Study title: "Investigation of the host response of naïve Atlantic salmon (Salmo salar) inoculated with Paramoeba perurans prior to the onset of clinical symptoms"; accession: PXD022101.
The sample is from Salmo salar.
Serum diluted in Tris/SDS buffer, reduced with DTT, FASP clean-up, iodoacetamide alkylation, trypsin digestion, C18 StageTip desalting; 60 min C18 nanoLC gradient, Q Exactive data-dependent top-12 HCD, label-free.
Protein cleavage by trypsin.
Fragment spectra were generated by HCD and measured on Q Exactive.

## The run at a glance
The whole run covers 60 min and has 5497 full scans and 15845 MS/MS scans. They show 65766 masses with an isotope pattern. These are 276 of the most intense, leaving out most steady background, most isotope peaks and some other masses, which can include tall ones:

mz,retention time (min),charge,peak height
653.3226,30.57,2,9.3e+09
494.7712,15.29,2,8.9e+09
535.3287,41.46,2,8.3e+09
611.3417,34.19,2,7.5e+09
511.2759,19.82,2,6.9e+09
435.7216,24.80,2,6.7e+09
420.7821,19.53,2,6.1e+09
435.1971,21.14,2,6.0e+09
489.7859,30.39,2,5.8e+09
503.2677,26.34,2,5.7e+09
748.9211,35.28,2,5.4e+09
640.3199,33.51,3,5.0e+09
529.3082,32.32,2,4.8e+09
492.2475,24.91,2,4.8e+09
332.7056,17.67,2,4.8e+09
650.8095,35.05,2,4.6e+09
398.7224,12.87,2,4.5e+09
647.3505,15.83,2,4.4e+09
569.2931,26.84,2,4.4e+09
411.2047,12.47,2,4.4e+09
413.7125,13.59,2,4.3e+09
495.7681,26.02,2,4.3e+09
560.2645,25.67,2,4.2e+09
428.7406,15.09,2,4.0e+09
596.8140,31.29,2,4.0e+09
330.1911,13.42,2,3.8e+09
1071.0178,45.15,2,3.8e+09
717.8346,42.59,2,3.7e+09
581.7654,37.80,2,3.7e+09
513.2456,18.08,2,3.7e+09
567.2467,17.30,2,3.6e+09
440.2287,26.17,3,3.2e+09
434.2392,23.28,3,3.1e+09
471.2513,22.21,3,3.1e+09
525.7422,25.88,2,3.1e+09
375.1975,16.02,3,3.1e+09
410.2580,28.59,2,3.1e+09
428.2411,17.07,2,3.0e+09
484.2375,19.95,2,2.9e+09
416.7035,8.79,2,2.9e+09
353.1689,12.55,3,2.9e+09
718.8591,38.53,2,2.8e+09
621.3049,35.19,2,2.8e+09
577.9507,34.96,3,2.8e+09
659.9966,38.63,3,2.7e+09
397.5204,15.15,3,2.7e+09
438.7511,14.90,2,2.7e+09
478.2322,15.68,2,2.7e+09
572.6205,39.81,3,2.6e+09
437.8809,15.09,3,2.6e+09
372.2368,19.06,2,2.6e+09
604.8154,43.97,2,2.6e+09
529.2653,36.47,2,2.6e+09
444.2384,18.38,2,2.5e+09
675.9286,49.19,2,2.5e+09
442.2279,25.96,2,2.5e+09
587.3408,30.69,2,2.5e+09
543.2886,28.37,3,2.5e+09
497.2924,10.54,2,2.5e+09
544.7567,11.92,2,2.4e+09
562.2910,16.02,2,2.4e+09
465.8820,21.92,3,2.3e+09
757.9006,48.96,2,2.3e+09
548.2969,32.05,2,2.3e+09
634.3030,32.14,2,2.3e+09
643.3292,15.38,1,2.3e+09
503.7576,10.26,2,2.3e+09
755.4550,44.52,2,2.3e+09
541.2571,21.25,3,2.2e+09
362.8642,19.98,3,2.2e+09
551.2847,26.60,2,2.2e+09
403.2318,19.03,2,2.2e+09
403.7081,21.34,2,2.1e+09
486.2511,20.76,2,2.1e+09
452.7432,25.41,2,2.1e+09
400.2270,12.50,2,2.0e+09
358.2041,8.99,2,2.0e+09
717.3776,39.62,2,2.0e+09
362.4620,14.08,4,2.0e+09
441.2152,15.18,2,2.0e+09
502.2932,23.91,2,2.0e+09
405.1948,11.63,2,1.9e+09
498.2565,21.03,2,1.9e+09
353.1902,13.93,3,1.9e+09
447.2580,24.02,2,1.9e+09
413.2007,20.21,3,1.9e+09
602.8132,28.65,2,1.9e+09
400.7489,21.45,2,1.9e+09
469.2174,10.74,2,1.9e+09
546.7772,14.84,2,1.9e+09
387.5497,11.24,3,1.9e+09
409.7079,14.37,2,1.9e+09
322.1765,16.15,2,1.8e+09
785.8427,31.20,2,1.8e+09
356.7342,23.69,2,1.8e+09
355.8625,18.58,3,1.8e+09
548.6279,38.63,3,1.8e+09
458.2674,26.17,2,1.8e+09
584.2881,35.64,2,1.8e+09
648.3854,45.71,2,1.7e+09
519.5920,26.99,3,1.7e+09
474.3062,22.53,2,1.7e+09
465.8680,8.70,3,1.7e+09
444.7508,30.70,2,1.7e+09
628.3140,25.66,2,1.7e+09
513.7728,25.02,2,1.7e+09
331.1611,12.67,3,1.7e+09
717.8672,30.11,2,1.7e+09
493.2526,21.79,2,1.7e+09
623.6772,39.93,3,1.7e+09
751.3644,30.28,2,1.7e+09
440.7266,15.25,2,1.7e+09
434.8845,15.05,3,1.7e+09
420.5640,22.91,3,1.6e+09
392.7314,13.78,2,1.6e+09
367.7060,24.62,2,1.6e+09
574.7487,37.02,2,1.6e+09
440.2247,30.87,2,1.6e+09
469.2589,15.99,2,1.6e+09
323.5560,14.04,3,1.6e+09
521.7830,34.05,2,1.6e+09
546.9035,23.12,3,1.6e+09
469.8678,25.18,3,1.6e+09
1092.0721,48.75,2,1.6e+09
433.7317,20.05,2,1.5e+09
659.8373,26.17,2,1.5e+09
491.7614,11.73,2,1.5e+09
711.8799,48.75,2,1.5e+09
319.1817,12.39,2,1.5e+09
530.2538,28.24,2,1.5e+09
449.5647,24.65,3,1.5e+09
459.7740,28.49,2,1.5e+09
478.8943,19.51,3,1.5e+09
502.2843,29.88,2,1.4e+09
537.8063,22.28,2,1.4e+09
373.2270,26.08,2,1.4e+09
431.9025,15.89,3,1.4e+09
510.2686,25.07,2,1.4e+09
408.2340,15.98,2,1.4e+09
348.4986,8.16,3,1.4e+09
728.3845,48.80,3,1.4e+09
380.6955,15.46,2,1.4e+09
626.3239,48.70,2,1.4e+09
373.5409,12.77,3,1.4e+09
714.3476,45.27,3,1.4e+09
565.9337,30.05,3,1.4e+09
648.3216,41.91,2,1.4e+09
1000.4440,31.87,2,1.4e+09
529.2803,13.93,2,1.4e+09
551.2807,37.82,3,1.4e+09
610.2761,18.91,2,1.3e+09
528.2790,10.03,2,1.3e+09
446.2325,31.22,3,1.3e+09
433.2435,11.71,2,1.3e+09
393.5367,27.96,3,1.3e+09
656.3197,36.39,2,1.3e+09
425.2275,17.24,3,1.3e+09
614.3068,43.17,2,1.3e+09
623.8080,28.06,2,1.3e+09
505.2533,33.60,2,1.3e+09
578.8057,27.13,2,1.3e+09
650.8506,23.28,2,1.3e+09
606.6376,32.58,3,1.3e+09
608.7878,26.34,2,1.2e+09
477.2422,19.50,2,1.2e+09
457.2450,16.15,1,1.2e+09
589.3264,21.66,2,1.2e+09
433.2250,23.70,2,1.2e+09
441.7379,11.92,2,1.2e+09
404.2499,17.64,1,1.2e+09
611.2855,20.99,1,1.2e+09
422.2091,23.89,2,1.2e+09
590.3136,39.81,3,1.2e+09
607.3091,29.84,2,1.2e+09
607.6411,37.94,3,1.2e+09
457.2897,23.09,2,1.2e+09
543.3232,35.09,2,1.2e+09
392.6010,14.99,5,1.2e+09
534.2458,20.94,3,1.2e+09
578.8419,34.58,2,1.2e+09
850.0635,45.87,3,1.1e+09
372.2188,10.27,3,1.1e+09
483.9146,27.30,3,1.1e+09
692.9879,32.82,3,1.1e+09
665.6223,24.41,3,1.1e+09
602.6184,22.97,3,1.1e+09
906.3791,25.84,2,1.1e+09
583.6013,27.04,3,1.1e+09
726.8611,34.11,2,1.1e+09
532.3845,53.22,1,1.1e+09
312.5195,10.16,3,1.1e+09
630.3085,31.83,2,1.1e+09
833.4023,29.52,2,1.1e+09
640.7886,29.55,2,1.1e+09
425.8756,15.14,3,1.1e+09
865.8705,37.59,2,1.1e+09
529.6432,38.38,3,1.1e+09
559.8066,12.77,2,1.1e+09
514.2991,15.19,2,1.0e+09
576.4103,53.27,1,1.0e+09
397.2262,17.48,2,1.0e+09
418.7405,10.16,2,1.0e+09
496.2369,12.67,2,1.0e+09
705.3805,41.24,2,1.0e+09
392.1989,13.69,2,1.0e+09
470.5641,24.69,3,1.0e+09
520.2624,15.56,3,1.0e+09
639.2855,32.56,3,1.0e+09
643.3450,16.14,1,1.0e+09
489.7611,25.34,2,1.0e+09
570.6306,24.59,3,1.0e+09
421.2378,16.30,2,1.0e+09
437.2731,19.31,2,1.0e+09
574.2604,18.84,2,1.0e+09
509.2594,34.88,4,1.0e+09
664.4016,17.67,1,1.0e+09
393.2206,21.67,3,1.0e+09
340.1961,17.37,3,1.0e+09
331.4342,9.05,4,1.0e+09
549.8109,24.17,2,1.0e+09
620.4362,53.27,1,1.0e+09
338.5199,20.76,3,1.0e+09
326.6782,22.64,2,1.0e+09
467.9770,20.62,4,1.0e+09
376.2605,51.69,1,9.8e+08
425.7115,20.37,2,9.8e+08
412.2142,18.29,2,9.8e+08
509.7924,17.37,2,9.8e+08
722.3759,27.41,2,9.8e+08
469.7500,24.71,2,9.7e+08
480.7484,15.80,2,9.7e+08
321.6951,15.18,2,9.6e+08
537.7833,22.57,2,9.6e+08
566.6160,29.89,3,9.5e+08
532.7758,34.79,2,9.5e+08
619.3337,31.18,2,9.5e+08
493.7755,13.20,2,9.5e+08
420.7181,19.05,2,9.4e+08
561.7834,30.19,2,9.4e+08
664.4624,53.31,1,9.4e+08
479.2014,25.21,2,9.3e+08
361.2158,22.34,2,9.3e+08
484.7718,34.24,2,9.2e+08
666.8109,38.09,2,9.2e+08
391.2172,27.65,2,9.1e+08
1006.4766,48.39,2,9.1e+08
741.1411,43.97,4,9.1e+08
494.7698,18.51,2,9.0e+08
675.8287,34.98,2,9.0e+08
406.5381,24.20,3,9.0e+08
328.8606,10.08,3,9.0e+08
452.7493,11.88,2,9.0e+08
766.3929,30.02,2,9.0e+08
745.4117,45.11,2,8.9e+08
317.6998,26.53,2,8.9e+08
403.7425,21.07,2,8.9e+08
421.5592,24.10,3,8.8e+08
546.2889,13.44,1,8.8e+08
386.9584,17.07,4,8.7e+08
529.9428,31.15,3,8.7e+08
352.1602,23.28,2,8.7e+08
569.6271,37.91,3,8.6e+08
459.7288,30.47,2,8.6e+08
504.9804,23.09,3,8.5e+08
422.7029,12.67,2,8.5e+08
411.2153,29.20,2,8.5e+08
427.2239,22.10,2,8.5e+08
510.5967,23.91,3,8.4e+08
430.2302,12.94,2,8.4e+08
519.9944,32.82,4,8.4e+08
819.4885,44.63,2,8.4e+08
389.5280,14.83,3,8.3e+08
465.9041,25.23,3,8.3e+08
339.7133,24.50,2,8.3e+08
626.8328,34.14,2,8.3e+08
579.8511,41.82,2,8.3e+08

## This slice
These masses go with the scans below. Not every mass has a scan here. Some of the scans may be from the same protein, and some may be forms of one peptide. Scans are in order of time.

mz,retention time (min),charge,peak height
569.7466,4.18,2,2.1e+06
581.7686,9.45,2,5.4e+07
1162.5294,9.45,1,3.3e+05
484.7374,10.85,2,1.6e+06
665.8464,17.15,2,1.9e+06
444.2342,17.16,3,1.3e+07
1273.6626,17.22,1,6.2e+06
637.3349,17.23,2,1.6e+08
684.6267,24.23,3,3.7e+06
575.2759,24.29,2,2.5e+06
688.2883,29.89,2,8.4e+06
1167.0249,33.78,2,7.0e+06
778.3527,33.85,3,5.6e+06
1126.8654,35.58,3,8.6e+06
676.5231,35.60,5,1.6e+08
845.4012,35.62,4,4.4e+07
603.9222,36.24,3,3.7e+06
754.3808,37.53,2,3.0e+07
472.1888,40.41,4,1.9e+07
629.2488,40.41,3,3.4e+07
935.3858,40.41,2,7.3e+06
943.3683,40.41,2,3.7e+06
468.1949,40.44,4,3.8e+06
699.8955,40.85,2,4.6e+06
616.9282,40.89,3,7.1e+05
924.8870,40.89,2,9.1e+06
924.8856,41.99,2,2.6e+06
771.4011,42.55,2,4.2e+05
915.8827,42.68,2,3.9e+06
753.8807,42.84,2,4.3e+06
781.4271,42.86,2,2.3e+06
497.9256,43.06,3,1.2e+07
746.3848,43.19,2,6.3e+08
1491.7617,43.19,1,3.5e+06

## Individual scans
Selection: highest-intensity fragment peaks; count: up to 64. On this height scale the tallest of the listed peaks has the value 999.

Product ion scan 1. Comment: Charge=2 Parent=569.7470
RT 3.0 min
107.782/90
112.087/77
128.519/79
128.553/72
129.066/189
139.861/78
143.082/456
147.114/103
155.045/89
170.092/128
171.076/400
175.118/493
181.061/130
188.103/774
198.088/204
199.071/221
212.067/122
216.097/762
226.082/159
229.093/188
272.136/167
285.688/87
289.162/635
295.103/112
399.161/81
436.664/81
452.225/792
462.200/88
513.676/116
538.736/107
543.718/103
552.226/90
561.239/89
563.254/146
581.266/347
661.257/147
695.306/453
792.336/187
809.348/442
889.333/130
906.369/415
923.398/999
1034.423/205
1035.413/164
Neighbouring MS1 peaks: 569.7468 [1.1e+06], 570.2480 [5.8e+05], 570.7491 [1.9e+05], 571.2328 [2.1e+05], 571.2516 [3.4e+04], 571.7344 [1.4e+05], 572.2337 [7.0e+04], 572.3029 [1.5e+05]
Identified fragments: y7 923.40, y3 452.23, a2 188.10, b2 216.10, y2 289.16, y1 175.12, y5 695.31, y6 809.35, y7-NH3 906.37, y4 581.27, b2-NH3 199.07, b2-H2O 198.09, int(NN) 229.09, y2-NH3 272.14, y4-H2O 563.25, parent-NH3^2+ 561.24, y7^2+ 462.20, immonium R-NH3 112.09
Sequences that fit: {"NTNNNEYNR": "99%"}

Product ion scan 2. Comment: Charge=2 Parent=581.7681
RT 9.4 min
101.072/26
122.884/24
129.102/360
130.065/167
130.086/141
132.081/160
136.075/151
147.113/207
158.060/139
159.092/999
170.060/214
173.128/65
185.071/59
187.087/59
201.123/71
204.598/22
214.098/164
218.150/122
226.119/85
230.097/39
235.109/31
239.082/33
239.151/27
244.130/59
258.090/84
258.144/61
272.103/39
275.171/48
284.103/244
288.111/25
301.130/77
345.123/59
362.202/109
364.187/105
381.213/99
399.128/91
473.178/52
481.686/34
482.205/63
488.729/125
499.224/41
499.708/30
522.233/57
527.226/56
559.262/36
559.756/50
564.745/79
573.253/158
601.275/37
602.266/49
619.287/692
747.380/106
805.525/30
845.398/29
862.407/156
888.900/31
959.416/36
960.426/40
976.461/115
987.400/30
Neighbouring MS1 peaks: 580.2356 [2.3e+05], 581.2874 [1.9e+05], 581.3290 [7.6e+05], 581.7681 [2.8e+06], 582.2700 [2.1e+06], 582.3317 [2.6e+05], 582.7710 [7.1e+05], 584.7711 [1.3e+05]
Identified fragments: immonium W 159.09, y5 619.29, y1-H2O 129.10, b2-NH3 284.10, y1 147.11, parent-NH3^2+ 573.25, y7 862.41, y1-NH3 130.09, y8^2+ 488.73, y3 362.20, y6 747.38, b3-NH3 399.13, int(PC(cam)) 258.09, b2 301.13, y2-NH3 258.14, int(DK) 244.13, int(PC(cam)S) 345.12, y4 522.23, b4-NH3 527.23, int(PC(cam)SQ) 473.18, y5-NH3 602.27, y2 275.17, y8-NH3 isotope 960.43, int(PC(cam)-CO) 230.10, y5-H2O 601.28, y8-NH3 959.42, b8-H2O^2+ 499.71, immonium Q 101.07
Sequences that fit: {"WNDKPC(cam)SQK": "99%"}

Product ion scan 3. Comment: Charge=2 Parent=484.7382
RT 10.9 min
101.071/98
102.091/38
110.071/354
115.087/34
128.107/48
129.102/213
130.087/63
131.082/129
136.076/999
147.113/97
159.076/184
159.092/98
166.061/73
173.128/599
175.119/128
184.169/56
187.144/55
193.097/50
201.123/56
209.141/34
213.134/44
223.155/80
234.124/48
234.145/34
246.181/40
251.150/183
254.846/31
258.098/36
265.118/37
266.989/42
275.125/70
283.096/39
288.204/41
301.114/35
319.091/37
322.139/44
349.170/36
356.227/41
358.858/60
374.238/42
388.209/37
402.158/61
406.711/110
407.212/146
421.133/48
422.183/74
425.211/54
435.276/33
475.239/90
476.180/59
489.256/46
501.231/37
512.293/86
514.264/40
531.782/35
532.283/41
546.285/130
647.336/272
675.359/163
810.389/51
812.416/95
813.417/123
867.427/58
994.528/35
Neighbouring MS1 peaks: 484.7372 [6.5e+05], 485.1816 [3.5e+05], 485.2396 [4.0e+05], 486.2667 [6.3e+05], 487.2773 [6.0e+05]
Identified fragments: immonium Y 136.08, y6 647.34, y1-H2O 129.10, b2 159.08, y5 546.29, a2 131.08, immonium Q 101.07, y1 147.11, y1-NH3 130.09, int(TGDQ) 402.16, y8 867.43, y8-H2O^2+ 425.21, y7 810.39, b3 322.14, y3 374.24, y3-H2O 356.23, y2 246.18, int(GDQ) 301.11
Sequences that fit: {"TGYTGDQVK": "99%"}

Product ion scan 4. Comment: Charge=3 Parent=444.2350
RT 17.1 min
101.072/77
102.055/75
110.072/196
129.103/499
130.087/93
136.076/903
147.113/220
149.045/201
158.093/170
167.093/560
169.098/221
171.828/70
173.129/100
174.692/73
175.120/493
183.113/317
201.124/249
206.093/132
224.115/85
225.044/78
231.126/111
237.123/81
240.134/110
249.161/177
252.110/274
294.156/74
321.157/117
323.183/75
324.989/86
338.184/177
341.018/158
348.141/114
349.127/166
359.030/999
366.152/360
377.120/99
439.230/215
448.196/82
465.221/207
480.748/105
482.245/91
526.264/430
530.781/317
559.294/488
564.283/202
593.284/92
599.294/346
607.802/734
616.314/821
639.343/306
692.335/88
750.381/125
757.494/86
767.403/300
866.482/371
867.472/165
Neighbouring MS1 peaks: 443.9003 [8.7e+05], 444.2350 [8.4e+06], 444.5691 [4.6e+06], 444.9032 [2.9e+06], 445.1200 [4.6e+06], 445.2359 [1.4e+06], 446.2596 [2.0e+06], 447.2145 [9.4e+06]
Identified fragments: immonium Y 136.08, y10^2+ 616.31, y10-NH3^2+ 607.80, y1 175.12, y9^2+ 559.29, y4 526.26, y7 866.48, int(NGH(cam)) 366.15, int(LS-H2O) 183.11, y8^2+ 530.78, y5 639.34, y6 767.40, int(GH(cam)) 252.11, int(LS) 201.12, y3 439.23, b4 465.22, b5 564.28, immonium H 110.07, y2 338.18, y1-NH3 158.09, y6-NH3 750.38, y2-NH3 321.16, int(LS-CO) 173.13, int(GH(cam)-CO) 224.12, b4-NH3 448.20, immonium Q 101.07, int(H(cam)V) 294.16
Sequences that fit: {"VNGH(cam)VQLSTYR": "90%"}

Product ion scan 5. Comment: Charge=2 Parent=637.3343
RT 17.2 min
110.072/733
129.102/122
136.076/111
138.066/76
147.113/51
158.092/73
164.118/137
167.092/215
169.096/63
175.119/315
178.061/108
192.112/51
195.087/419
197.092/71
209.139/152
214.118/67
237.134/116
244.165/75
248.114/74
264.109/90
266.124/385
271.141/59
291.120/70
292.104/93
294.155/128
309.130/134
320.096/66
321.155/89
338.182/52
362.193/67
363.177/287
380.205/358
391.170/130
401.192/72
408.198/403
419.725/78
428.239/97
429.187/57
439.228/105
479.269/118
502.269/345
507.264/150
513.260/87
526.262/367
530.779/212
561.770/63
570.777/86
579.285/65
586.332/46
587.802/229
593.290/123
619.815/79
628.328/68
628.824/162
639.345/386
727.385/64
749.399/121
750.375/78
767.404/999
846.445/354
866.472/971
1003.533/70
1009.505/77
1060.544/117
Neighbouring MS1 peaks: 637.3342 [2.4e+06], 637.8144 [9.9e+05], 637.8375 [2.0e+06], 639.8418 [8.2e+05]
Against scan 4, the neutral mass is about 57.03 Da lighter. The peaks in common include scan 4's y1, y2, y3, y4, y5, y6 and y7. Shifted by that mass, divided by the ion's charge: that scan's b4 to 408.20, b5 to 507.26, y8^2+ to 502.27, y9^2+ to 530.78, y10^2+ to 587.80.
Identified fragments: y6 767.40, y7 866.47, immonium H 110.07, int(GH) 195.09, b4 408.20, y5 639.35, y4 526.26, a4 380.21, y8^2+ 502.27, y1 175.12, y10^2+ 587.80, int(GH-CO) 167.09, y9^2+ 530.78, parent-NH3^2+ 628.82, int(HV-CO) 209.14, b5 507.26, int(NGH) 309.13, b4-NH3 391.17, int(GHV) 294.16, y6-H2O 749.40, a5 479.27, y9 1060.54, int(HV) 237.13, immonium Y 136.08, y3 439.23, y2-NH3 321.16, y6-NH3 750.38, y1-NH3 158.09, b2-NH3 197.09, y8 1003.53, parent-H2O^2+ 628.33, b2 214.12, y10-NH3^2+ 579.29, b3 271.14, y2 338.18
Sequences that fit: {"VNGHVQLSTYR": "99%"}
Apparently also in the isolation window: AGHYPYPVSQR (2+, m/z 637.82): b3 266.12, b4 429.19, y5 586.33, y7 846.45, y8 1009.51

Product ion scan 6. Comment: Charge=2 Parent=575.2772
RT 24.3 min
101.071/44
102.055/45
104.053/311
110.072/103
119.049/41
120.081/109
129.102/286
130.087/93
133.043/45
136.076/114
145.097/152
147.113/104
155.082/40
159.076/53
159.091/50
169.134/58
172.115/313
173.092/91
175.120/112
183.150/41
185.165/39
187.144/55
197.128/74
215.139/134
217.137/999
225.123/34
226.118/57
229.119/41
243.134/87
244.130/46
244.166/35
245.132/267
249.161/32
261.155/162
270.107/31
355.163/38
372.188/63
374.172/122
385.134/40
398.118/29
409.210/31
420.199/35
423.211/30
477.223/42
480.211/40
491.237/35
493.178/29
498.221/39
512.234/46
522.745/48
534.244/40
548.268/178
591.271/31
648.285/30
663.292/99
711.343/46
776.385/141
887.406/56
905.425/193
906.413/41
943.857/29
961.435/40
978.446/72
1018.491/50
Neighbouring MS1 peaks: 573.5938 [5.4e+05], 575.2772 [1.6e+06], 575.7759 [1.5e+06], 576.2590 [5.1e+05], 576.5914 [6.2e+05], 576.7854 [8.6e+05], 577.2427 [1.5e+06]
Identified fragments: a2 217.14, immonium M 104.05, y1-H2O 129.10, b2 245.13, y8 905.43, y5 548.27, y2 261.16, y7 776.39, int(LE-CO) 215.14, b3 374.17, y1 147.11, y6 663.29, y1-NH3 130.09, int(LE) 243.13, y3-H2O 372.19, y8-H2O 887.41, int(GT) 159.08, y9 1018.49, y2-NH3 244.13, immonium E 102.06, int(LD) 229.12, y4 491.24, int(LE-H2O) 225.12
Sequences that fit: {"MLELDGTENK": "99%"}

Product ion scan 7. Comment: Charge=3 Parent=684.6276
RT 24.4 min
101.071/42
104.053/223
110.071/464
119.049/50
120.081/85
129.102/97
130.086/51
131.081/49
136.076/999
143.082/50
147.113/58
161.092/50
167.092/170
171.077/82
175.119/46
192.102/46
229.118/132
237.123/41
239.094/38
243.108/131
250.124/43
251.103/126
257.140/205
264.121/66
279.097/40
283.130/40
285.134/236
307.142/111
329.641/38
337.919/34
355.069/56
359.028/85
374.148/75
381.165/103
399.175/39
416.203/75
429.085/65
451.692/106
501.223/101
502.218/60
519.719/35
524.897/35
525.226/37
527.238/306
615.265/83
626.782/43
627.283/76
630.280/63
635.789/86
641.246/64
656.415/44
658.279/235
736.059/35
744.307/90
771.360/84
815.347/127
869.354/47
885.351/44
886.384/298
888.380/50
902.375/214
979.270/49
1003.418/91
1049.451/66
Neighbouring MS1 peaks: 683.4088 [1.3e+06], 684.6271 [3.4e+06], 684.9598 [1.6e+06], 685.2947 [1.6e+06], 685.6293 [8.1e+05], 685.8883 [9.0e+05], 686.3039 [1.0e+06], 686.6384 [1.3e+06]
Identified fragments: immonium Y 136.08, immonium H 110.07, b4 527.24, b7 886.38, b2 285.13, b5 658.28, immonium M 104.05, y7 902.38, a2 257.14, int(LD) 229.12, int(NQ) 243.11, y6 815.35, int(DY-CO) 251.10, y2 307.14, y7^2+ 451.69, b3-H2O 381.17, y3 501.22, y1-H2O 129.10, y8 1003.42, y5 744.31, immonium F 120.08, b6 771.36, y4 615.27, int(NQM) 374.15, b4^2+ 264.12, b8 1049.45, b5-NH3 641.25, a5 630.28, y8^2+ 502.22, y1 147.11, y1-NH3 130.09, b7-NH3 869.35, y7-NH3 885.35, immonium Q 101.07, int(DY) 279.10, b3 399.18, b5^2+ 329.64, b8^2+ 525.23
Sequences that fit: {"HFNQMLDYTSAENH(cam)C(cam)K": "90%"}

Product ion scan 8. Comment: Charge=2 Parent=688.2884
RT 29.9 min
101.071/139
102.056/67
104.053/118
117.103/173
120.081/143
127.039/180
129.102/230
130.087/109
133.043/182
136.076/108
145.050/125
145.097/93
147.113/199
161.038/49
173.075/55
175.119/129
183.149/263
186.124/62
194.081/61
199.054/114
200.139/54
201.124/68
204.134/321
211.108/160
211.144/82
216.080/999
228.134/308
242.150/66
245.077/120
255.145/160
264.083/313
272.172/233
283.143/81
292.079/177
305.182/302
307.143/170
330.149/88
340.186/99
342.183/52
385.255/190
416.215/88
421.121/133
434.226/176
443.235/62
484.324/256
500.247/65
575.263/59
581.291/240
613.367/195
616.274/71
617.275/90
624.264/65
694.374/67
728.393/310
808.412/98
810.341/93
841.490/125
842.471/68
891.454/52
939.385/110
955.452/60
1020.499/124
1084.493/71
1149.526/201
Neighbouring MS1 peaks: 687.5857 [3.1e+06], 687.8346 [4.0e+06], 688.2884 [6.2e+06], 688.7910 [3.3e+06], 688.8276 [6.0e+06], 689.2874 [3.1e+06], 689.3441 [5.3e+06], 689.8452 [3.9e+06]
Identified fragments: y2 204.13, a2 264.08, y3 305.18, y5 581.29, y1-H2O 129.10, y1 147.11, a1 133.04, b2 292.08, y4 434.23, immonium F 120.08, b3 421.12, y9-CH4SO 1020.50, immonium M 104.05, y1-NH3 130.09, y7 808.41, y4-H2O 416.22, y9 1084.49, immonium E 102.06, y6 694.37, y2-H2O 186.12, y8 955.45, y8-CH4SO 891.45
Sequences that fit: {"C(cam)MEM(ox)NLFETGK": "99%"}

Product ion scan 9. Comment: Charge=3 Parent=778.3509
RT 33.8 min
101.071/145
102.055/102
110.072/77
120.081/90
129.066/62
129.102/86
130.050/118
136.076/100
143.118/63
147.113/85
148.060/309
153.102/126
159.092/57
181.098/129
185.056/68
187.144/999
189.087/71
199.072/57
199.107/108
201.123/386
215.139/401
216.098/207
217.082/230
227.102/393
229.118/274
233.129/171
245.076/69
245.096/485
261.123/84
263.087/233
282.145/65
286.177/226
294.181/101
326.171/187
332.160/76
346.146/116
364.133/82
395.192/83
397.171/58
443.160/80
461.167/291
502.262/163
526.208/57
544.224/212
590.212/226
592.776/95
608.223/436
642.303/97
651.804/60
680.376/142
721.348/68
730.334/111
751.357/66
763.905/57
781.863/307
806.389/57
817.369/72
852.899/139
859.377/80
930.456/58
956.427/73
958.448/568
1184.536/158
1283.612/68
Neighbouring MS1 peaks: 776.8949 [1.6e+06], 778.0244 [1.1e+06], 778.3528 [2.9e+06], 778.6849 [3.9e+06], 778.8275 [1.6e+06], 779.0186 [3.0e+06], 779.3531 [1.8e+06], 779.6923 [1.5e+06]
Identified fragments: b8 958.45, y5 608.22, a2 201.12, y1 148.06, int(PM(ox)TD) 461.17, b2 229.12, y2 263.09, y5-H2O 590.21, y5-CH4SO 544.22, int(PEV) 326.17, b10 1184.54, immonium Q 101.07, y1-H2O 130.05, immonium E 102.06, b11^2+ 642.30, b10^2+ 592.78, y3 364.13, y2-H2O 245.08, b11 1283.61, a8 930.46, b14^2+ 806.39
Sequences that fit: {"VEDTDRLEPEVSQLNPM(ox)TDE": "90%"}

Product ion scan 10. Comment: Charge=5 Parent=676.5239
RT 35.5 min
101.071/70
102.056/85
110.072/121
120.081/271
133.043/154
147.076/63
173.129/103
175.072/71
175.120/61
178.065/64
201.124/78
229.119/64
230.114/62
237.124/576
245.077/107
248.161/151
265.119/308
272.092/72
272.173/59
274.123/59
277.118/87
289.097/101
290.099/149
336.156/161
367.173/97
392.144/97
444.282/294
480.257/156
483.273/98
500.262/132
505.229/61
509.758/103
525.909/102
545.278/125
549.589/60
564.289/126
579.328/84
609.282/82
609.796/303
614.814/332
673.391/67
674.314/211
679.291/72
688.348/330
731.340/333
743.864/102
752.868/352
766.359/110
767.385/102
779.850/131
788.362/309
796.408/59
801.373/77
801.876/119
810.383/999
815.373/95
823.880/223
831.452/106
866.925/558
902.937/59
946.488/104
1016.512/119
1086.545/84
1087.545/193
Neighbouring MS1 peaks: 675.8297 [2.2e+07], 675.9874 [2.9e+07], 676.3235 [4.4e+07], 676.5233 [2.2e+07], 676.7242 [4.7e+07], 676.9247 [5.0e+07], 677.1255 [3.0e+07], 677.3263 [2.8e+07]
Identified fragments: y13^2+ 810.38, y14^2+ 866.93, y12^2+ 752.87, b14^2+ 731.34, y10^2+ 614.81, y11^2+ 688.35, b15^2+ 788.36, b12^2+ 609.80, immonium F 120.08, b16^2+ 823.88, b13^2+ 674.31, b5 480.26, y8^2+ 500.26, b15-NH3^2+ 779.85, y9^2+ 564.29, b11^2+ 545.28, immonium H 110.07, y13-NH3^2+ 801.88, int(DE) 245.08, b10^2+ 509.76, y12-H2O^2+ 743.86, b15^3+ 525.91, y4 483.27, b4 367.17, int(DEF) 392.14, b16-NH3^2+ 815.37, int(EF) 277.12, immonium E 102.06, b6 579.33, int(LD-CO) 201.12, y13-H2O^2+ 801.37, immonium Q 101.07, int(LD) 229.12, b3 230.11, int(LDEF) 505.23, y1 175.12, b16^3+ 549.59, y2 272.17, y7-NH3 796.41
Sequences that fit: {"TGAHLVSTHNAEENNALDEFTQWSSRPNPR": "99%"}
Apparently also in the isolation window: SSDFELLC(cam)QDGTTQPVTK (3+, m/z 675.99): b2 175.07, y2 248.16, b3 290.10, y4 444.28, y6 673.39, b6 679.29, y8 831.45, y9 946.49

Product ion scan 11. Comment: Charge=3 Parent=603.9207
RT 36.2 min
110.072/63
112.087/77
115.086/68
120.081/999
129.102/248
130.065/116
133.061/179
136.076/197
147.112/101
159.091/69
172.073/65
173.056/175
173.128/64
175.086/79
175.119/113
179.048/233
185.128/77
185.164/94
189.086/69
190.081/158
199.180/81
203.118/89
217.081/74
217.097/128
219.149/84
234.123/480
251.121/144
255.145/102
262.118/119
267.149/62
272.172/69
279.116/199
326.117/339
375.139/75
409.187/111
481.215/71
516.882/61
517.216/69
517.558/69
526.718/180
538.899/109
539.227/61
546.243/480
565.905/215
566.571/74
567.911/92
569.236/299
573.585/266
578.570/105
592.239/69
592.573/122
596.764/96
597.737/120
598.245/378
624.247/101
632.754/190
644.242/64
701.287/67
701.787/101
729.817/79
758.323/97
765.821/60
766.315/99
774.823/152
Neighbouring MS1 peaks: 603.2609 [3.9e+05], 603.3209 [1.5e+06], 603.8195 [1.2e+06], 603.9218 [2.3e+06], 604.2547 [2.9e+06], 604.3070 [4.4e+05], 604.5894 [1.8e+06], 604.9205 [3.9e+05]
Identified fragments: -
Sequences that fit: no reliable match

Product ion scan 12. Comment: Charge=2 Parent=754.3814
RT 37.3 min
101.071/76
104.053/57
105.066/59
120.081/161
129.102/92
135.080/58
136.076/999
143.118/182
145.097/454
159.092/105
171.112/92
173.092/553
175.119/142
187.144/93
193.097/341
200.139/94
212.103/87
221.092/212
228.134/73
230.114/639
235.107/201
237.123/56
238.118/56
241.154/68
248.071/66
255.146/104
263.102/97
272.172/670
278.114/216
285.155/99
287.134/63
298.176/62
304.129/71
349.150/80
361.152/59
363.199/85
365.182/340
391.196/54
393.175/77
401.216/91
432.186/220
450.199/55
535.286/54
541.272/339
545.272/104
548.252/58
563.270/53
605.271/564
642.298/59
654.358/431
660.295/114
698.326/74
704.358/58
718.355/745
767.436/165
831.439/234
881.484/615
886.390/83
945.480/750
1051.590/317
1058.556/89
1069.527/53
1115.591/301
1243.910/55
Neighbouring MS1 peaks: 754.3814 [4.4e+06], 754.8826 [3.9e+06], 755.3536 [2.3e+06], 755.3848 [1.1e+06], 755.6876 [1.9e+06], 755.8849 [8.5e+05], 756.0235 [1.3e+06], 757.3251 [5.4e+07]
Identified fragments: immonium Y 136.08, y8 945.48, y6 718.36, y2 272.17, b3 230.11, y8-CH4SO 881.48, y5 605.27, b2 173.09, a2 145.10, y6-CH4SO 654.36, int(GY-CO) 193.10, a4 365.18, y5-CH4SO 541.27, y10-CH4SO 1051.59, y10 1115.59, y7 831.44, b5-H2O 432.19, int(GYG) 278.11, int(GY) 221.09, int(GI-CO) 143.12, y7-CH4SO 767.44, y1 175.12, b7-NH3 660.30, b6-H2O 545.27, y2-NH3 255.15, int(GIN) 285.16, int(IN-CO) 200.14, int(GI) 171.11, y3 401.22, y9 1058.56, b3-H2O 212.10, int(AGYG) 349.15, b4 393.18, int(IN) 228.13, y4 548.25, immonium M 104.05, b5 450.20, int(GYGI) 391.20
Sequences that fit: {"TAGYGINILGM(ox)EPR": "99%"}

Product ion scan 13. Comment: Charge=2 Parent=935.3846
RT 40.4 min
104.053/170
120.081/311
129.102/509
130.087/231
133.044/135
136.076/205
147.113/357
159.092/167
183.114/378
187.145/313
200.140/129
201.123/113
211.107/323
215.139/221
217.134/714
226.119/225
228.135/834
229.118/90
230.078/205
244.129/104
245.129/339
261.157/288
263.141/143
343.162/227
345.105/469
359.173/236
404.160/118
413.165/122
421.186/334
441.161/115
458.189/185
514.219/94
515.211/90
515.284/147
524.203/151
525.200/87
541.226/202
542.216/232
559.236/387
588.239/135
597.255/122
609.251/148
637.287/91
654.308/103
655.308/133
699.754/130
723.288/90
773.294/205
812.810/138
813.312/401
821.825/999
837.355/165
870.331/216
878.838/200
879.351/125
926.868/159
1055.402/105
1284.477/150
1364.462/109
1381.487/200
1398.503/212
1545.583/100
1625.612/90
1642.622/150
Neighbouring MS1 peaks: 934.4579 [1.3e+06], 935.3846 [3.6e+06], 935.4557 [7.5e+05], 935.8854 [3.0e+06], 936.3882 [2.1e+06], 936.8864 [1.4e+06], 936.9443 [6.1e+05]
Identified fragments: y13^2+ 821.83, b2 228.14, int(PF-CO) 217.13, y1-H2O 129.10, y13-NH3^2+ 813.31, y1 147.11, int(PF) 245.13, y3 421.19, b2-NH3 211.11, immonium F 120.08, y2 261.16, int(NPF) 359.17, y1-NH3 130.09, y14-NH3^2+ 870.33, y11 1398.50, immonium Y 136.08, y12^2+ 773.29, y14^2+ 878.84, y11-NH3 1381.49, immonium M 104.05, b7 837.36, parent-NH3^2+ 926.87, y10 1284.48, y13 1642.62, y5 609.25, y13-H2O^2+ 812.81, immonium C(cam) 133.04, y11^2+ 699.75, a2 200.14, y3-NH3 404.16, y2-NH3 244.13, y12 1545.58, y13-NH3 1625.61, y6 723.29
Sequences that fit: {"INPFNNDYFNGMC(cam)NK, carrying a sodium ion in place of a proton (+21.982 Da) at an undetermined site": "90%"}

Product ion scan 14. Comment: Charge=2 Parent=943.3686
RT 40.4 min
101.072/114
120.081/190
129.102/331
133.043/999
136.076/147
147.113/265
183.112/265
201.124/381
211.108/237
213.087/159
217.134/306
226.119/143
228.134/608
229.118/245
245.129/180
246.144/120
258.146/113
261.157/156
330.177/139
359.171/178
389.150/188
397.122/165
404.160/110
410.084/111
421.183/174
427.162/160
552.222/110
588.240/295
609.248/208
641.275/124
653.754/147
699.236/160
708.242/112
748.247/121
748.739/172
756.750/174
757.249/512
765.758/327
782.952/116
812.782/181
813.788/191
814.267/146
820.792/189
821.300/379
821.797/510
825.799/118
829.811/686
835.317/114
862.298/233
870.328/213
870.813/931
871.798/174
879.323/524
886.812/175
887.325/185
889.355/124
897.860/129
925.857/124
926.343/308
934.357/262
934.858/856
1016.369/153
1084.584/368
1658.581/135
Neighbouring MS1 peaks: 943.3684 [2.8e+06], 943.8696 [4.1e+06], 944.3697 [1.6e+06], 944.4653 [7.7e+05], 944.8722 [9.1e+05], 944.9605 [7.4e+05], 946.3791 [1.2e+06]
Relative to scan 13, the neutral mass is about 15.97 Da heavier. The peaks in common include that scan's b2, y1, y2, y3 and y5. Shifted by that mass, divided by the ion's charge: scan 13's y13 to 1658.58, y13^2+ to 829.81, y14^2+ to 886.81.
Identified fragments: immonium C(cam) 133.04, parent-NH3^2+ 934.86, y13^2+ 829.81, b2 228.13, y13-NH3^2+ isotope 821.80, y13-NH3^2+ 821.30, y1-H2O 129.10, y1 147.11, parent-H2O^2+ 934.36, b2-NH3 211.11, y5 609.25, immonium F 120.08, y13-H2O^2+ 820.79, int(NPF) 359.17, y14^2+ 886.81, y3 421.18, y11-NH3^2+ 699.24, y7-NH3^2+ 427.16, y2 261.16, b8 1016.37, immonium Y 136.08, y13 1658.58, b7-H2O 835.32, y3-NH3 404.16, y4 552.22
Sequences that fit: {"INPFNNDYFNGMC(cam)NK, carrying a calcium ion in place of two protons (+37.947 Da) at an undetermined site": "90%"}

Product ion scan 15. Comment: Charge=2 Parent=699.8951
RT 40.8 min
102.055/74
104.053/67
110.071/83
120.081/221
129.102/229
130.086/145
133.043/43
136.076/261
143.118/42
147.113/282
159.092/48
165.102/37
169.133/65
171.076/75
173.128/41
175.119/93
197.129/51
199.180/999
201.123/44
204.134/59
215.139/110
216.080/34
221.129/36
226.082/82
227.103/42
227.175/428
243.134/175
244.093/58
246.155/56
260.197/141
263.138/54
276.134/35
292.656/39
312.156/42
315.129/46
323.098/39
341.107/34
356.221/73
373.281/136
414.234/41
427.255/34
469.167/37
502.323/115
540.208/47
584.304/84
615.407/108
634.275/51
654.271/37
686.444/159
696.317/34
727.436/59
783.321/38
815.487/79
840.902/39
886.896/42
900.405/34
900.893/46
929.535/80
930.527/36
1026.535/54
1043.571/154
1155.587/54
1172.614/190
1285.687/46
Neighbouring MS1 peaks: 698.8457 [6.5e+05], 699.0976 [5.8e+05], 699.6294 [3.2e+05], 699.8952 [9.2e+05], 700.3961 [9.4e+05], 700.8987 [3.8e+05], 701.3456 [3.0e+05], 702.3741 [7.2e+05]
Identified fragments: a2 199.18, b2 227.18, y1 147.11, y1-H2O 129.10, y10 1172.61, int(LE) 243.13, y6 686.44, y9 1043.57, y1-NH3 130.09, y2 260.20, y3 373.28, y4 502.32, int(LE-CO) 215.14, y5 615.41, b5 584.30, int(EN-H2O) 226.08, y8 929.54, y7 815.49, immonium E 102.06, b3 356.22, int(EN) 244.09, y10-NH3 1155.59, int(NEA) 315.13, b6-NH3 696.32, int(ALEL) 427.26
Sequences that fit: {"ILENNEALELLK": "99%"}

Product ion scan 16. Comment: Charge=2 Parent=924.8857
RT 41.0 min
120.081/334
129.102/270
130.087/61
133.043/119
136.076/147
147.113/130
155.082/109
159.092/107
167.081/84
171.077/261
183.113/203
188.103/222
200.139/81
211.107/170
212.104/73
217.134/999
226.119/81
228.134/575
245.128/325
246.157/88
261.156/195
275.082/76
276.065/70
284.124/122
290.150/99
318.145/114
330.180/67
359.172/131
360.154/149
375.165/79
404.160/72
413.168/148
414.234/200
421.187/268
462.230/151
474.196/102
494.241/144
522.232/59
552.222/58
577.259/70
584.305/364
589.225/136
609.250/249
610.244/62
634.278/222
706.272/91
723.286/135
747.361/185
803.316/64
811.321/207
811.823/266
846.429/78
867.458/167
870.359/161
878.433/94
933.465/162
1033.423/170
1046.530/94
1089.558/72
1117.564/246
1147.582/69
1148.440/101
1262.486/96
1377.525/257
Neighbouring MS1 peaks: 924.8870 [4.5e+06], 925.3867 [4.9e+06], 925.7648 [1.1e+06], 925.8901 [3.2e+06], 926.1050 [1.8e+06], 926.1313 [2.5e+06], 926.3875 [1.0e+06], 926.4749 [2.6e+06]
Compared with scan 13, the neutral mass is about 21.00 Da lighter. Recurring here: that scan's b2, y1, y2, y3, y5 and y6. Moved by the same mass, divided by the ion's charge: scan 13's y11 to 1377.53, y13^2+ to 811.32.
Identified fragments: b2 228.13, immonium F 120.08, y1-H2O 129.10, y3 421.19, y13^2+ isotope 811.82, y11 1377.53, y5 609.25, y13^2+ 811.32, y2 261.16, b2-NH3 211.11, y8 1033.42, y7 870.36, int(PFN(deam)) 360.15, immonium Y 136.08, int(PFN(deam)ND) 589.23, y6 723.29, int(NPF) 359.17, y1 147.11, immonium C(cam) 133.04, int(NPFN(deam)) 474.20, y9 1148.44, y10 1262.49, y6-NH3 706.27, a2 200.14, y3-NH3 404.16, y1-NH3 130.09, y4 552.22
Sequences that fit: {"INPFN(deam)NDYFNGMC(cam)NK": "90%", "INPFNN(deam)DYFNGMC(cam)NK": "5%"}
The doubt is over which residue is modified.

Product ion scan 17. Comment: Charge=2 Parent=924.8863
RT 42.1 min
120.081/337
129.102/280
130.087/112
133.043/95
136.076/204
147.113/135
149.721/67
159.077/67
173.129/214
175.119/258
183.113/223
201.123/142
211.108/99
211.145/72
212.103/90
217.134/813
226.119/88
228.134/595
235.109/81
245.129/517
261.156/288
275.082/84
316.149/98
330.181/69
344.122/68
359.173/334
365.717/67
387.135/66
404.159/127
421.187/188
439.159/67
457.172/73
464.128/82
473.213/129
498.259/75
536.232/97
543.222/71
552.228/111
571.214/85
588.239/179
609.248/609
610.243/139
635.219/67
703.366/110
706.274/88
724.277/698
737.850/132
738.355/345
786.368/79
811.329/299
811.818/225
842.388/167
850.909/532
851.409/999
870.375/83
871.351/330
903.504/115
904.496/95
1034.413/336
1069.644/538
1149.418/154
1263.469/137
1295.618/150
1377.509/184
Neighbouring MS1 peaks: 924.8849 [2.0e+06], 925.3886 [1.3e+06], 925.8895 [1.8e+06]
Same precursor as scan 16. A modification may sit on another residue here, which would move the fragments between the two sites. The peaks in common include that scan's b2, y1, y2, y3, y4, y5, y11 and y13^2+.
Identified fragments: y6 724.28, y5 609.25, b2 228.13, immonium F 120.08, y8 1034.41, int(NPF) 359.17, y7 871.35, y13^2+ 811.33, y2 261.16, y1-H2O 129.10, immonium Y 136.08, y3 421.19, y11 1377.51, int(PFNND) 588.24, y9 1149.42, y10 1263.47, y1 147.11, int(NPFN) 473.21, y3-NH3 404.16, y1-NH3 130.09, y4 552.23, b2-NH3 211.11, immonium C(cam) 133.04, int(N(deam)GMC(cam)) 464.13, int(NND) 344.12
Sequences that fit: {"INPFNNDYFN(deam)GMC(cam)NK": "99%"}

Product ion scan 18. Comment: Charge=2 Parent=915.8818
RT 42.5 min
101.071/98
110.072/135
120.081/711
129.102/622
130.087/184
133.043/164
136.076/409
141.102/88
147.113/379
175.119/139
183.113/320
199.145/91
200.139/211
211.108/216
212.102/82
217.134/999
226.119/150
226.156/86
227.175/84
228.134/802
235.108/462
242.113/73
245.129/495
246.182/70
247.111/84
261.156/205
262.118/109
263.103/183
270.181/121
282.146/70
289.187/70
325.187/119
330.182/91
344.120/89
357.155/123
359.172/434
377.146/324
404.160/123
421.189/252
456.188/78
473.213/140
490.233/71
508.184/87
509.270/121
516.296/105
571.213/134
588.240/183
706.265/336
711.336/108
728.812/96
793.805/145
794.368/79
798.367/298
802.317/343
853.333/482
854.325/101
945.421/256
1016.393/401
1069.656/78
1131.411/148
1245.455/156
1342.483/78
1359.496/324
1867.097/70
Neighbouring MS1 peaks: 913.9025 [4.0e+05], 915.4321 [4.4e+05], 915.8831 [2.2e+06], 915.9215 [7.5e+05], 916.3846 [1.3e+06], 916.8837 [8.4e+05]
Relative to scan 16, this peptide measures about 18.01 Da lighter. The peaks in common include scan 16's b2, y1, y2 and y3. Moved by the same mass, divided by the ion's charge: that scan's y11 to 1359.50, y13^2+ to 802.32.
Identified fragments: int(PF-CO) 217.13, b2 228.13, immonium F 120.08, y1-H2O 129.10, int(PF) 245.13, y7 853.33, int(NPF) 359.17, immonium Y 136.08, y8 1016.39, y1 147.11, y13^2+ 802.32, y6 706.27, y11 1359.50, y3 421.19, b2-NH3 211.11, a2 200.14, y2 261.16, y1-NH3 130.09, int(PFNND) 588.24, immonium C(cam) 133.04, y10 1245.46, y9 1131.41, y13-NH3^2+ 793.81, int(NPFN) 473.21, y3-NH3 404.16, b3 325.19, int(FN) 262.12, int(NND) 344.12, int(NP) 212.10, y11-NH3 1342.48
Sequences that fit: {"INPFNNDYFN(-nh3)GMC(cam)NK": "70%"}

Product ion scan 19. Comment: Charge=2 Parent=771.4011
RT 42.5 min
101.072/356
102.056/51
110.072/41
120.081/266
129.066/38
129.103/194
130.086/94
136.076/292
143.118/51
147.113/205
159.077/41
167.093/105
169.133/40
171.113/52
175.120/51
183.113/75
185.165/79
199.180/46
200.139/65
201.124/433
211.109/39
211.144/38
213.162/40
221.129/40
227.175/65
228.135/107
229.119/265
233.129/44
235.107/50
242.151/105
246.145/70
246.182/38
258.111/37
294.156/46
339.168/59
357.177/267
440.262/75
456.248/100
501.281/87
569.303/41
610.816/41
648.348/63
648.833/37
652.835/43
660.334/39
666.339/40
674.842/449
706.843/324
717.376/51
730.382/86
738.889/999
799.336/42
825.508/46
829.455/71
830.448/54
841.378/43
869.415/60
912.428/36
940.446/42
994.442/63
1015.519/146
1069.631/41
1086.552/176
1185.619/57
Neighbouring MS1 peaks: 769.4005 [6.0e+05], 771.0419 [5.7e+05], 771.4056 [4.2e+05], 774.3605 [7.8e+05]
Identified fragments: a2 201.12, immonium Q 101.07, b3 357.18, immonium F 120.08, b2 229.12, y1 147.11, y1-H2O 129.10, y9 1086.55, y8 1015.52, int(VAG) 228.14, b4 456.25, y1-NH3 130.09, y3 440.26, y6 829.46, y11-H2O^2+ 648.35, b3-H2O 339.17, y10 1185.62, immonium E 102.06, immonium H 110.07, y4 569.30, b2-H2O 211.11, y2 246.18, y11-NH3^2+ 648.83, int(AGE) 258.11
Sequences that fit: {"DLQVAGEFLEH(cam)VK": "75%"}

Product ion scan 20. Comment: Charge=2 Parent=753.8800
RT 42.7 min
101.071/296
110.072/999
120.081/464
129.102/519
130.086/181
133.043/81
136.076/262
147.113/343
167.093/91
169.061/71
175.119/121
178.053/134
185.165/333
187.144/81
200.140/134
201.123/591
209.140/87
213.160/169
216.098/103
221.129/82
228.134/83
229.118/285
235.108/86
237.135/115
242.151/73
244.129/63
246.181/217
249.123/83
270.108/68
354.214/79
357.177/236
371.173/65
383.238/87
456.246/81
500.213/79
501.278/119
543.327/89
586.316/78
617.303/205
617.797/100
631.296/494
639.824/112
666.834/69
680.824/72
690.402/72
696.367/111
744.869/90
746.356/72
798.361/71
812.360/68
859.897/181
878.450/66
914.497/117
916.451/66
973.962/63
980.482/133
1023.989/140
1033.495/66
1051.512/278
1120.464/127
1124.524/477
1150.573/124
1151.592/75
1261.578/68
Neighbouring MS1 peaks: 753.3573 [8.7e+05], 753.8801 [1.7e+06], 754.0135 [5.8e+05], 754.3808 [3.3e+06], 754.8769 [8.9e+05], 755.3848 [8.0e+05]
Identified fragments: immonium H 110.07, a2 201.12, y1-H2O 129.10, b11^2+ 631.30, b10 1124.52, immonium F 120.08, y1 147.11, immonium Q 101.07, b2 229.12, y9 1051.51, b3 357.18, y2 246.18, y1-NH3 130.09, int(QV-CO) 200.14, y8 980.48, y10 1150.57, int(HV) 237.14, y11^2+ 639.82, y12^2+ 696.37, parent-H2O^2+ 744.87, y3 383.24, int(HV-CO) 209.14, int(QV) 228.13, b4 456.25, int(LQ) 242.15, b12^2+ 680.82, b11 1261.58, y9-H2O 1033.50
Sequences that fit: {"DLQVAGEFLEHVK + a sodium ion in place of a proton (+21.982 Da) (site open)": "90%"}

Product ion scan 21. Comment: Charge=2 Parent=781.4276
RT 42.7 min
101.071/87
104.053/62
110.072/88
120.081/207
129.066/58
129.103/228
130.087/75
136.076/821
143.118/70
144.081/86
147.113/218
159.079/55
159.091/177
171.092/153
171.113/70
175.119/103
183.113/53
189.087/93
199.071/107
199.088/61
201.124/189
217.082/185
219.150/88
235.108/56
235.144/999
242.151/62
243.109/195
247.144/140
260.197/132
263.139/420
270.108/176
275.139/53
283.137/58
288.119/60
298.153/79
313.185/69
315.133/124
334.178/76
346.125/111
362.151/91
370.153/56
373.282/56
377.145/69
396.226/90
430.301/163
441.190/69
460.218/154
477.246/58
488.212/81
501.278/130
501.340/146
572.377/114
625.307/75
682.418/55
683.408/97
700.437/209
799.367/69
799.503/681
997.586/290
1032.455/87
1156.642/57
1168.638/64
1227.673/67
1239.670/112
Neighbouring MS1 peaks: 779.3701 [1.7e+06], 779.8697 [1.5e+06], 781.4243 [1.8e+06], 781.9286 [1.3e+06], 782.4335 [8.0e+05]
Identified fragments: -
Sequences that fit: unidentified

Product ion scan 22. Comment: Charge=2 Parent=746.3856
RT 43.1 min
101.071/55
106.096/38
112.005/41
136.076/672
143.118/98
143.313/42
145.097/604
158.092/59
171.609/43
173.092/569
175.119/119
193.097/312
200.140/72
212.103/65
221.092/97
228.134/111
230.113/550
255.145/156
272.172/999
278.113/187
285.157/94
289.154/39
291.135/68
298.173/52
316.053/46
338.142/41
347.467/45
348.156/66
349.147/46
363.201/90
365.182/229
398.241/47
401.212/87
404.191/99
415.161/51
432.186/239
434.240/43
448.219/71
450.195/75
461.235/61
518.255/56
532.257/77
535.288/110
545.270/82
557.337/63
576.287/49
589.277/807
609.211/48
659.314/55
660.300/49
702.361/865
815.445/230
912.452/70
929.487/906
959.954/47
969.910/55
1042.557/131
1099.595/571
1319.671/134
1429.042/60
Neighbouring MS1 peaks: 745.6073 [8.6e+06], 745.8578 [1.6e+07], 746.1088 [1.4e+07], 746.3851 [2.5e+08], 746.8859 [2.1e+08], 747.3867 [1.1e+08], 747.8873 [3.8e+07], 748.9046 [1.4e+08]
Relative to scan 12, this peptide measures about 15.99 Da lighter. Shared peaks include scan 12's b2, b3, b5, y1, y2 and y3. Moved by the same mass: scan 12's y4 to 532.26, y5 to 589.28, y6 to 702.36, y7 to 815.45, y8 to 929.49.
Identified fragments: y2 272.17, y8 929.49, y6 702.36, y5 589.28, immonium Y 136.08, a2 145.10, y10 1099.60, b2 173.09, b3 230.11, int(GY-CO) 193.10, b5-H2O 432.19, y7 815.45, int(GYG) 278.11, y2-NH3 255.15, y12 1319.67, y1 175.12, int(IN) 228.13, int(GY) 221.09, int(GIN) 285.16, y3 401.21, b6-H2O 545.27, y4 532.26, b5 450.20, int(IN-CO) 200.14, int(YGIN) 448.22, y8-NH3 912.45, b3-H2O 212.10, y1-NH3 158.09, b7-H2O 659.31, b7-NH3 660.30, int(GINI) 398.24
Sequences that fit: {"TAGYGINILGMEPR": "99%"}

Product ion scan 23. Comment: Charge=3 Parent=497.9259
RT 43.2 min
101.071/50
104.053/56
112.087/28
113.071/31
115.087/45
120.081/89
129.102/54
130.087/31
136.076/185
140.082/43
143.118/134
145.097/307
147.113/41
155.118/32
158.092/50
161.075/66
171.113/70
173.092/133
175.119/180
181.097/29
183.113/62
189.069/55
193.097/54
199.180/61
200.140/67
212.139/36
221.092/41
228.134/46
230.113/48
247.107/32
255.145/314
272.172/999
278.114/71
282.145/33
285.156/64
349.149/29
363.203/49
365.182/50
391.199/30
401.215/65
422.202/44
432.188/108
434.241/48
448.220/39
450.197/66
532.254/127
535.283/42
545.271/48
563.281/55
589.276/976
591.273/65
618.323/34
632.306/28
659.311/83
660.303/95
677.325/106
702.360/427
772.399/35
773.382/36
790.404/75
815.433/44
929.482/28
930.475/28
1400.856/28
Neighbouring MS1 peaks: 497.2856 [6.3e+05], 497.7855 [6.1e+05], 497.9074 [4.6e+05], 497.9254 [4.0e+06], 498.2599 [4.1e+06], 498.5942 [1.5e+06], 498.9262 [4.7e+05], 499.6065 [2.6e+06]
Same neutral mass as scan 22, at another charge and at about the same time. Shared peaks include scan 22's b5, y1, y2, y3, y4, y5, y6 and y8.
Identified fragments: y2 272.17, y5 589.28, y6 702.36, y2-NH3 255.15, a2 145.10, immonium Y 136.08, y1 175.12, int(GI-CO) 143.12, b2 173.09, y4 532.25, b5-H2O 432.19, b7 677.33, b7-NH3 660.30, b7-H2O 659.31, b8 790.40, int(GYG) 278.11, int(GI) 171.11, int(IN-CO) 200.14, int(GM-CO) 161.08, b5 450.20, y3 401.22, int(GIN) 285.16, immonium M 104.05, b6 563.28, int(GM) 189.07, int(GY-CO) 193.10, y1-NH3 158.09, b6-H2O 545.27, b3 230.11, int(IN) 228.13, a5 422.20, a6 535.28, int(GY) 221.09, int(YGIN) 448.22, b8-NH3 773.38, b8-H2O 772.40, int(GYGI) 391.20, int(AGYG) 349.15, y8 929.48, immonium R-NH3 112.09
Sequences that fit: {"TAGYGINILGMEPR": "99%"}

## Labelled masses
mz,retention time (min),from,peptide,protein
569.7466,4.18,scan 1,NTNNNEYNR,Complement component C9 (A0A1S3LT49)
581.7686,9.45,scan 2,WNDKPC(cam)SQK,Lectin (A0A1S3QVR5)
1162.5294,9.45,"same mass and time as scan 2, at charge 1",WNDKPC(cam)SQK,Lectin (A0A1S3QVR5)
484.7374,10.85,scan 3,TGYTGDQVK,Thrombospondin-4-B (A0ABM3CPI8)
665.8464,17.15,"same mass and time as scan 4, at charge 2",VNGH(cam)VQLSTYR,Complement component C9 (A0A1S3LT49)
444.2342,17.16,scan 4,VNGH(cam)VQLSTYR,Complement component C9 (A0A1S3LT49)
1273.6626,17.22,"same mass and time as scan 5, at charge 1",VNGHVQLSTYR,Complement component C9 (A0A1S3LT49)
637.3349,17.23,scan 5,VNGHVQLSTYR,Complement component C9 (A0A1S3LT49)
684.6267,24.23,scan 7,HFNQMLDYTSAENH(cam)C(cam)K,Lectin (A0A1S3QVR5)
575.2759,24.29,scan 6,MLELDGTENK,ENO3
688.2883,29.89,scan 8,C(cam)MEM(ox)NLFETGK,Lectin (A0A1S3QVR5)
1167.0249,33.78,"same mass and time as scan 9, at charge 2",VEDTDRLEPEVSQLNPM(ox)TDE,Lectin (A0A1S3QVR5)
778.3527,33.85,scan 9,VEDTDRLEPEVSQLNPM(ox)TDE,Lectin (A0A1S3QVR5)
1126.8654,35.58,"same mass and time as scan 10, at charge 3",TGAHLVSTHNAEENNALDEFTQWSSRPNPR,Lectin (A0A1S3QVR5)
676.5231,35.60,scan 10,TGAHLVSTHNAEENNALDEFTQWSSRPNPR,Lectin (A0A1S3QVR5)
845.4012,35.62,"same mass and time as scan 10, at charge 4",TGAHLVSTHNAEENNALDEFTQWSSRPNPR,Lectin (A0A1S3QVR5)
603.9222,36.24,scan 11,unknown,-
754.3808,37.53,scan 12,TAGYGINILGM(ox)EPR,Complement component C9 (A0A1S3LT49)
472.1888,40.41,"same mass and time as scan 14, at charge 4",INPFNNDYFNGMC(cam)NK with a calcium ion in place of two protons (+37.947 Da); the site is not settled,Complement component C9 (A0A1S3LT49)
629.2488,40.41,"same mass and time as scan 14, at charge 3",INPFNNDYFNGMC(cam)NK with a calcium ion in place of two protons (+37.947 Da) (unlocalised),Complement component C9 (A0A1S3LT49)
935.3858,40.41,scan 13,"INPFNNDYFNGMC(cam)NK plus a sodium ion in place of a proton (+21.982 Da), site not determined",Complement component C9 (A0A1S3LT49)
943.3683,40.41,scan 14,INPFNNDYFNGMC(cam)NK with a calcium ion in place of two protons (+37.947 Da) (unlocalised),Complement component C9 (A0A1S3LT49)
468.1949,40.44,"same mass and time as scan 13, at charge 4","INPFNNDYFNGMC(cam)NK, carrying a sodium ion in place of a proton (+21.982 Da) at an undetermined site",Complement component C9 (A0A1S3LT49)
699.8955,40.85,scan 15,ILENNEALELLK,ENO3
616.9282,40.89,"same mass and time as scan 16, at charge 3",INPFN(deam)NDYFNGMC(cam)NK (site uncertain),Complement component C9 (A0A1S3LT49)
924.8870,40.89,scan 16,INPFN(deam)NDYFNGMC(cam)NK (site uncertain),Complement component C9 (A0A1S3LT49)
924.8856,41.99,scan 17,INPFNNDYFN(deam)GMC(cam)NK,Complement component C9 (A0A1S3LT49)
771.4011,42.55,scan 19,DLQVAGEFLEH(cam)VK (uncertain),"Complement component C9 (A0A1S3LT49), if the peptide is right"
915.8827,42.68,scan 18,INPFNNDYFN(-nh3)GMC(cam)NK (uncertain),"Complement component C9 (A0A1S3LT49), if the peptide is right"
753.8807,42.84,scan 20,"DLQVAGEFLEHVK, carrying a sodium ion in place of a proton (+21.982 Da) at an undetermined site",Complement component C9 (A0A1S3LT49)
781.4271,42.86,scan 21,unknown,-
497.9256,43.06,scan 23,TAGYGINILGMEPR,Complement component C9 (A0A1S3LT49)
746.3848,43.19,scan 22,TAGYGINILGMEPR,Complement component C9 (A0A1S3LT49)
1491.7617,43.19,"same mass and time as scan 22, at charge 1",TAGYGINILGMEPR,Complement component C9 (A0A1S3LT49)

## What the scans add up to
- Scans 1, 4, 5, 12, 13, 14, 16, 17, 20, 22 and 23: 5 peptides of Complement component C9 (c9, A0A1S3LT49). These scans cover residues 160-188, 191-199, 295-305 and 310-322 of its 602 residues. Scans 18 and 19 may belong here too.
- Scans 2, 7, 8, 9 and 10: 5 peptides of Lectin (LOC106597314, A0A1S3QVR5). These scans cover residues 56-71, 75-104, 147-166 and 182-201 of its 201 residues.
- Scans 6 and 15: 2 peptides of Beta-enolase (ENO3, B5DGQ7). These scans cover residues 94-103 and 217-228 of its 434 residues.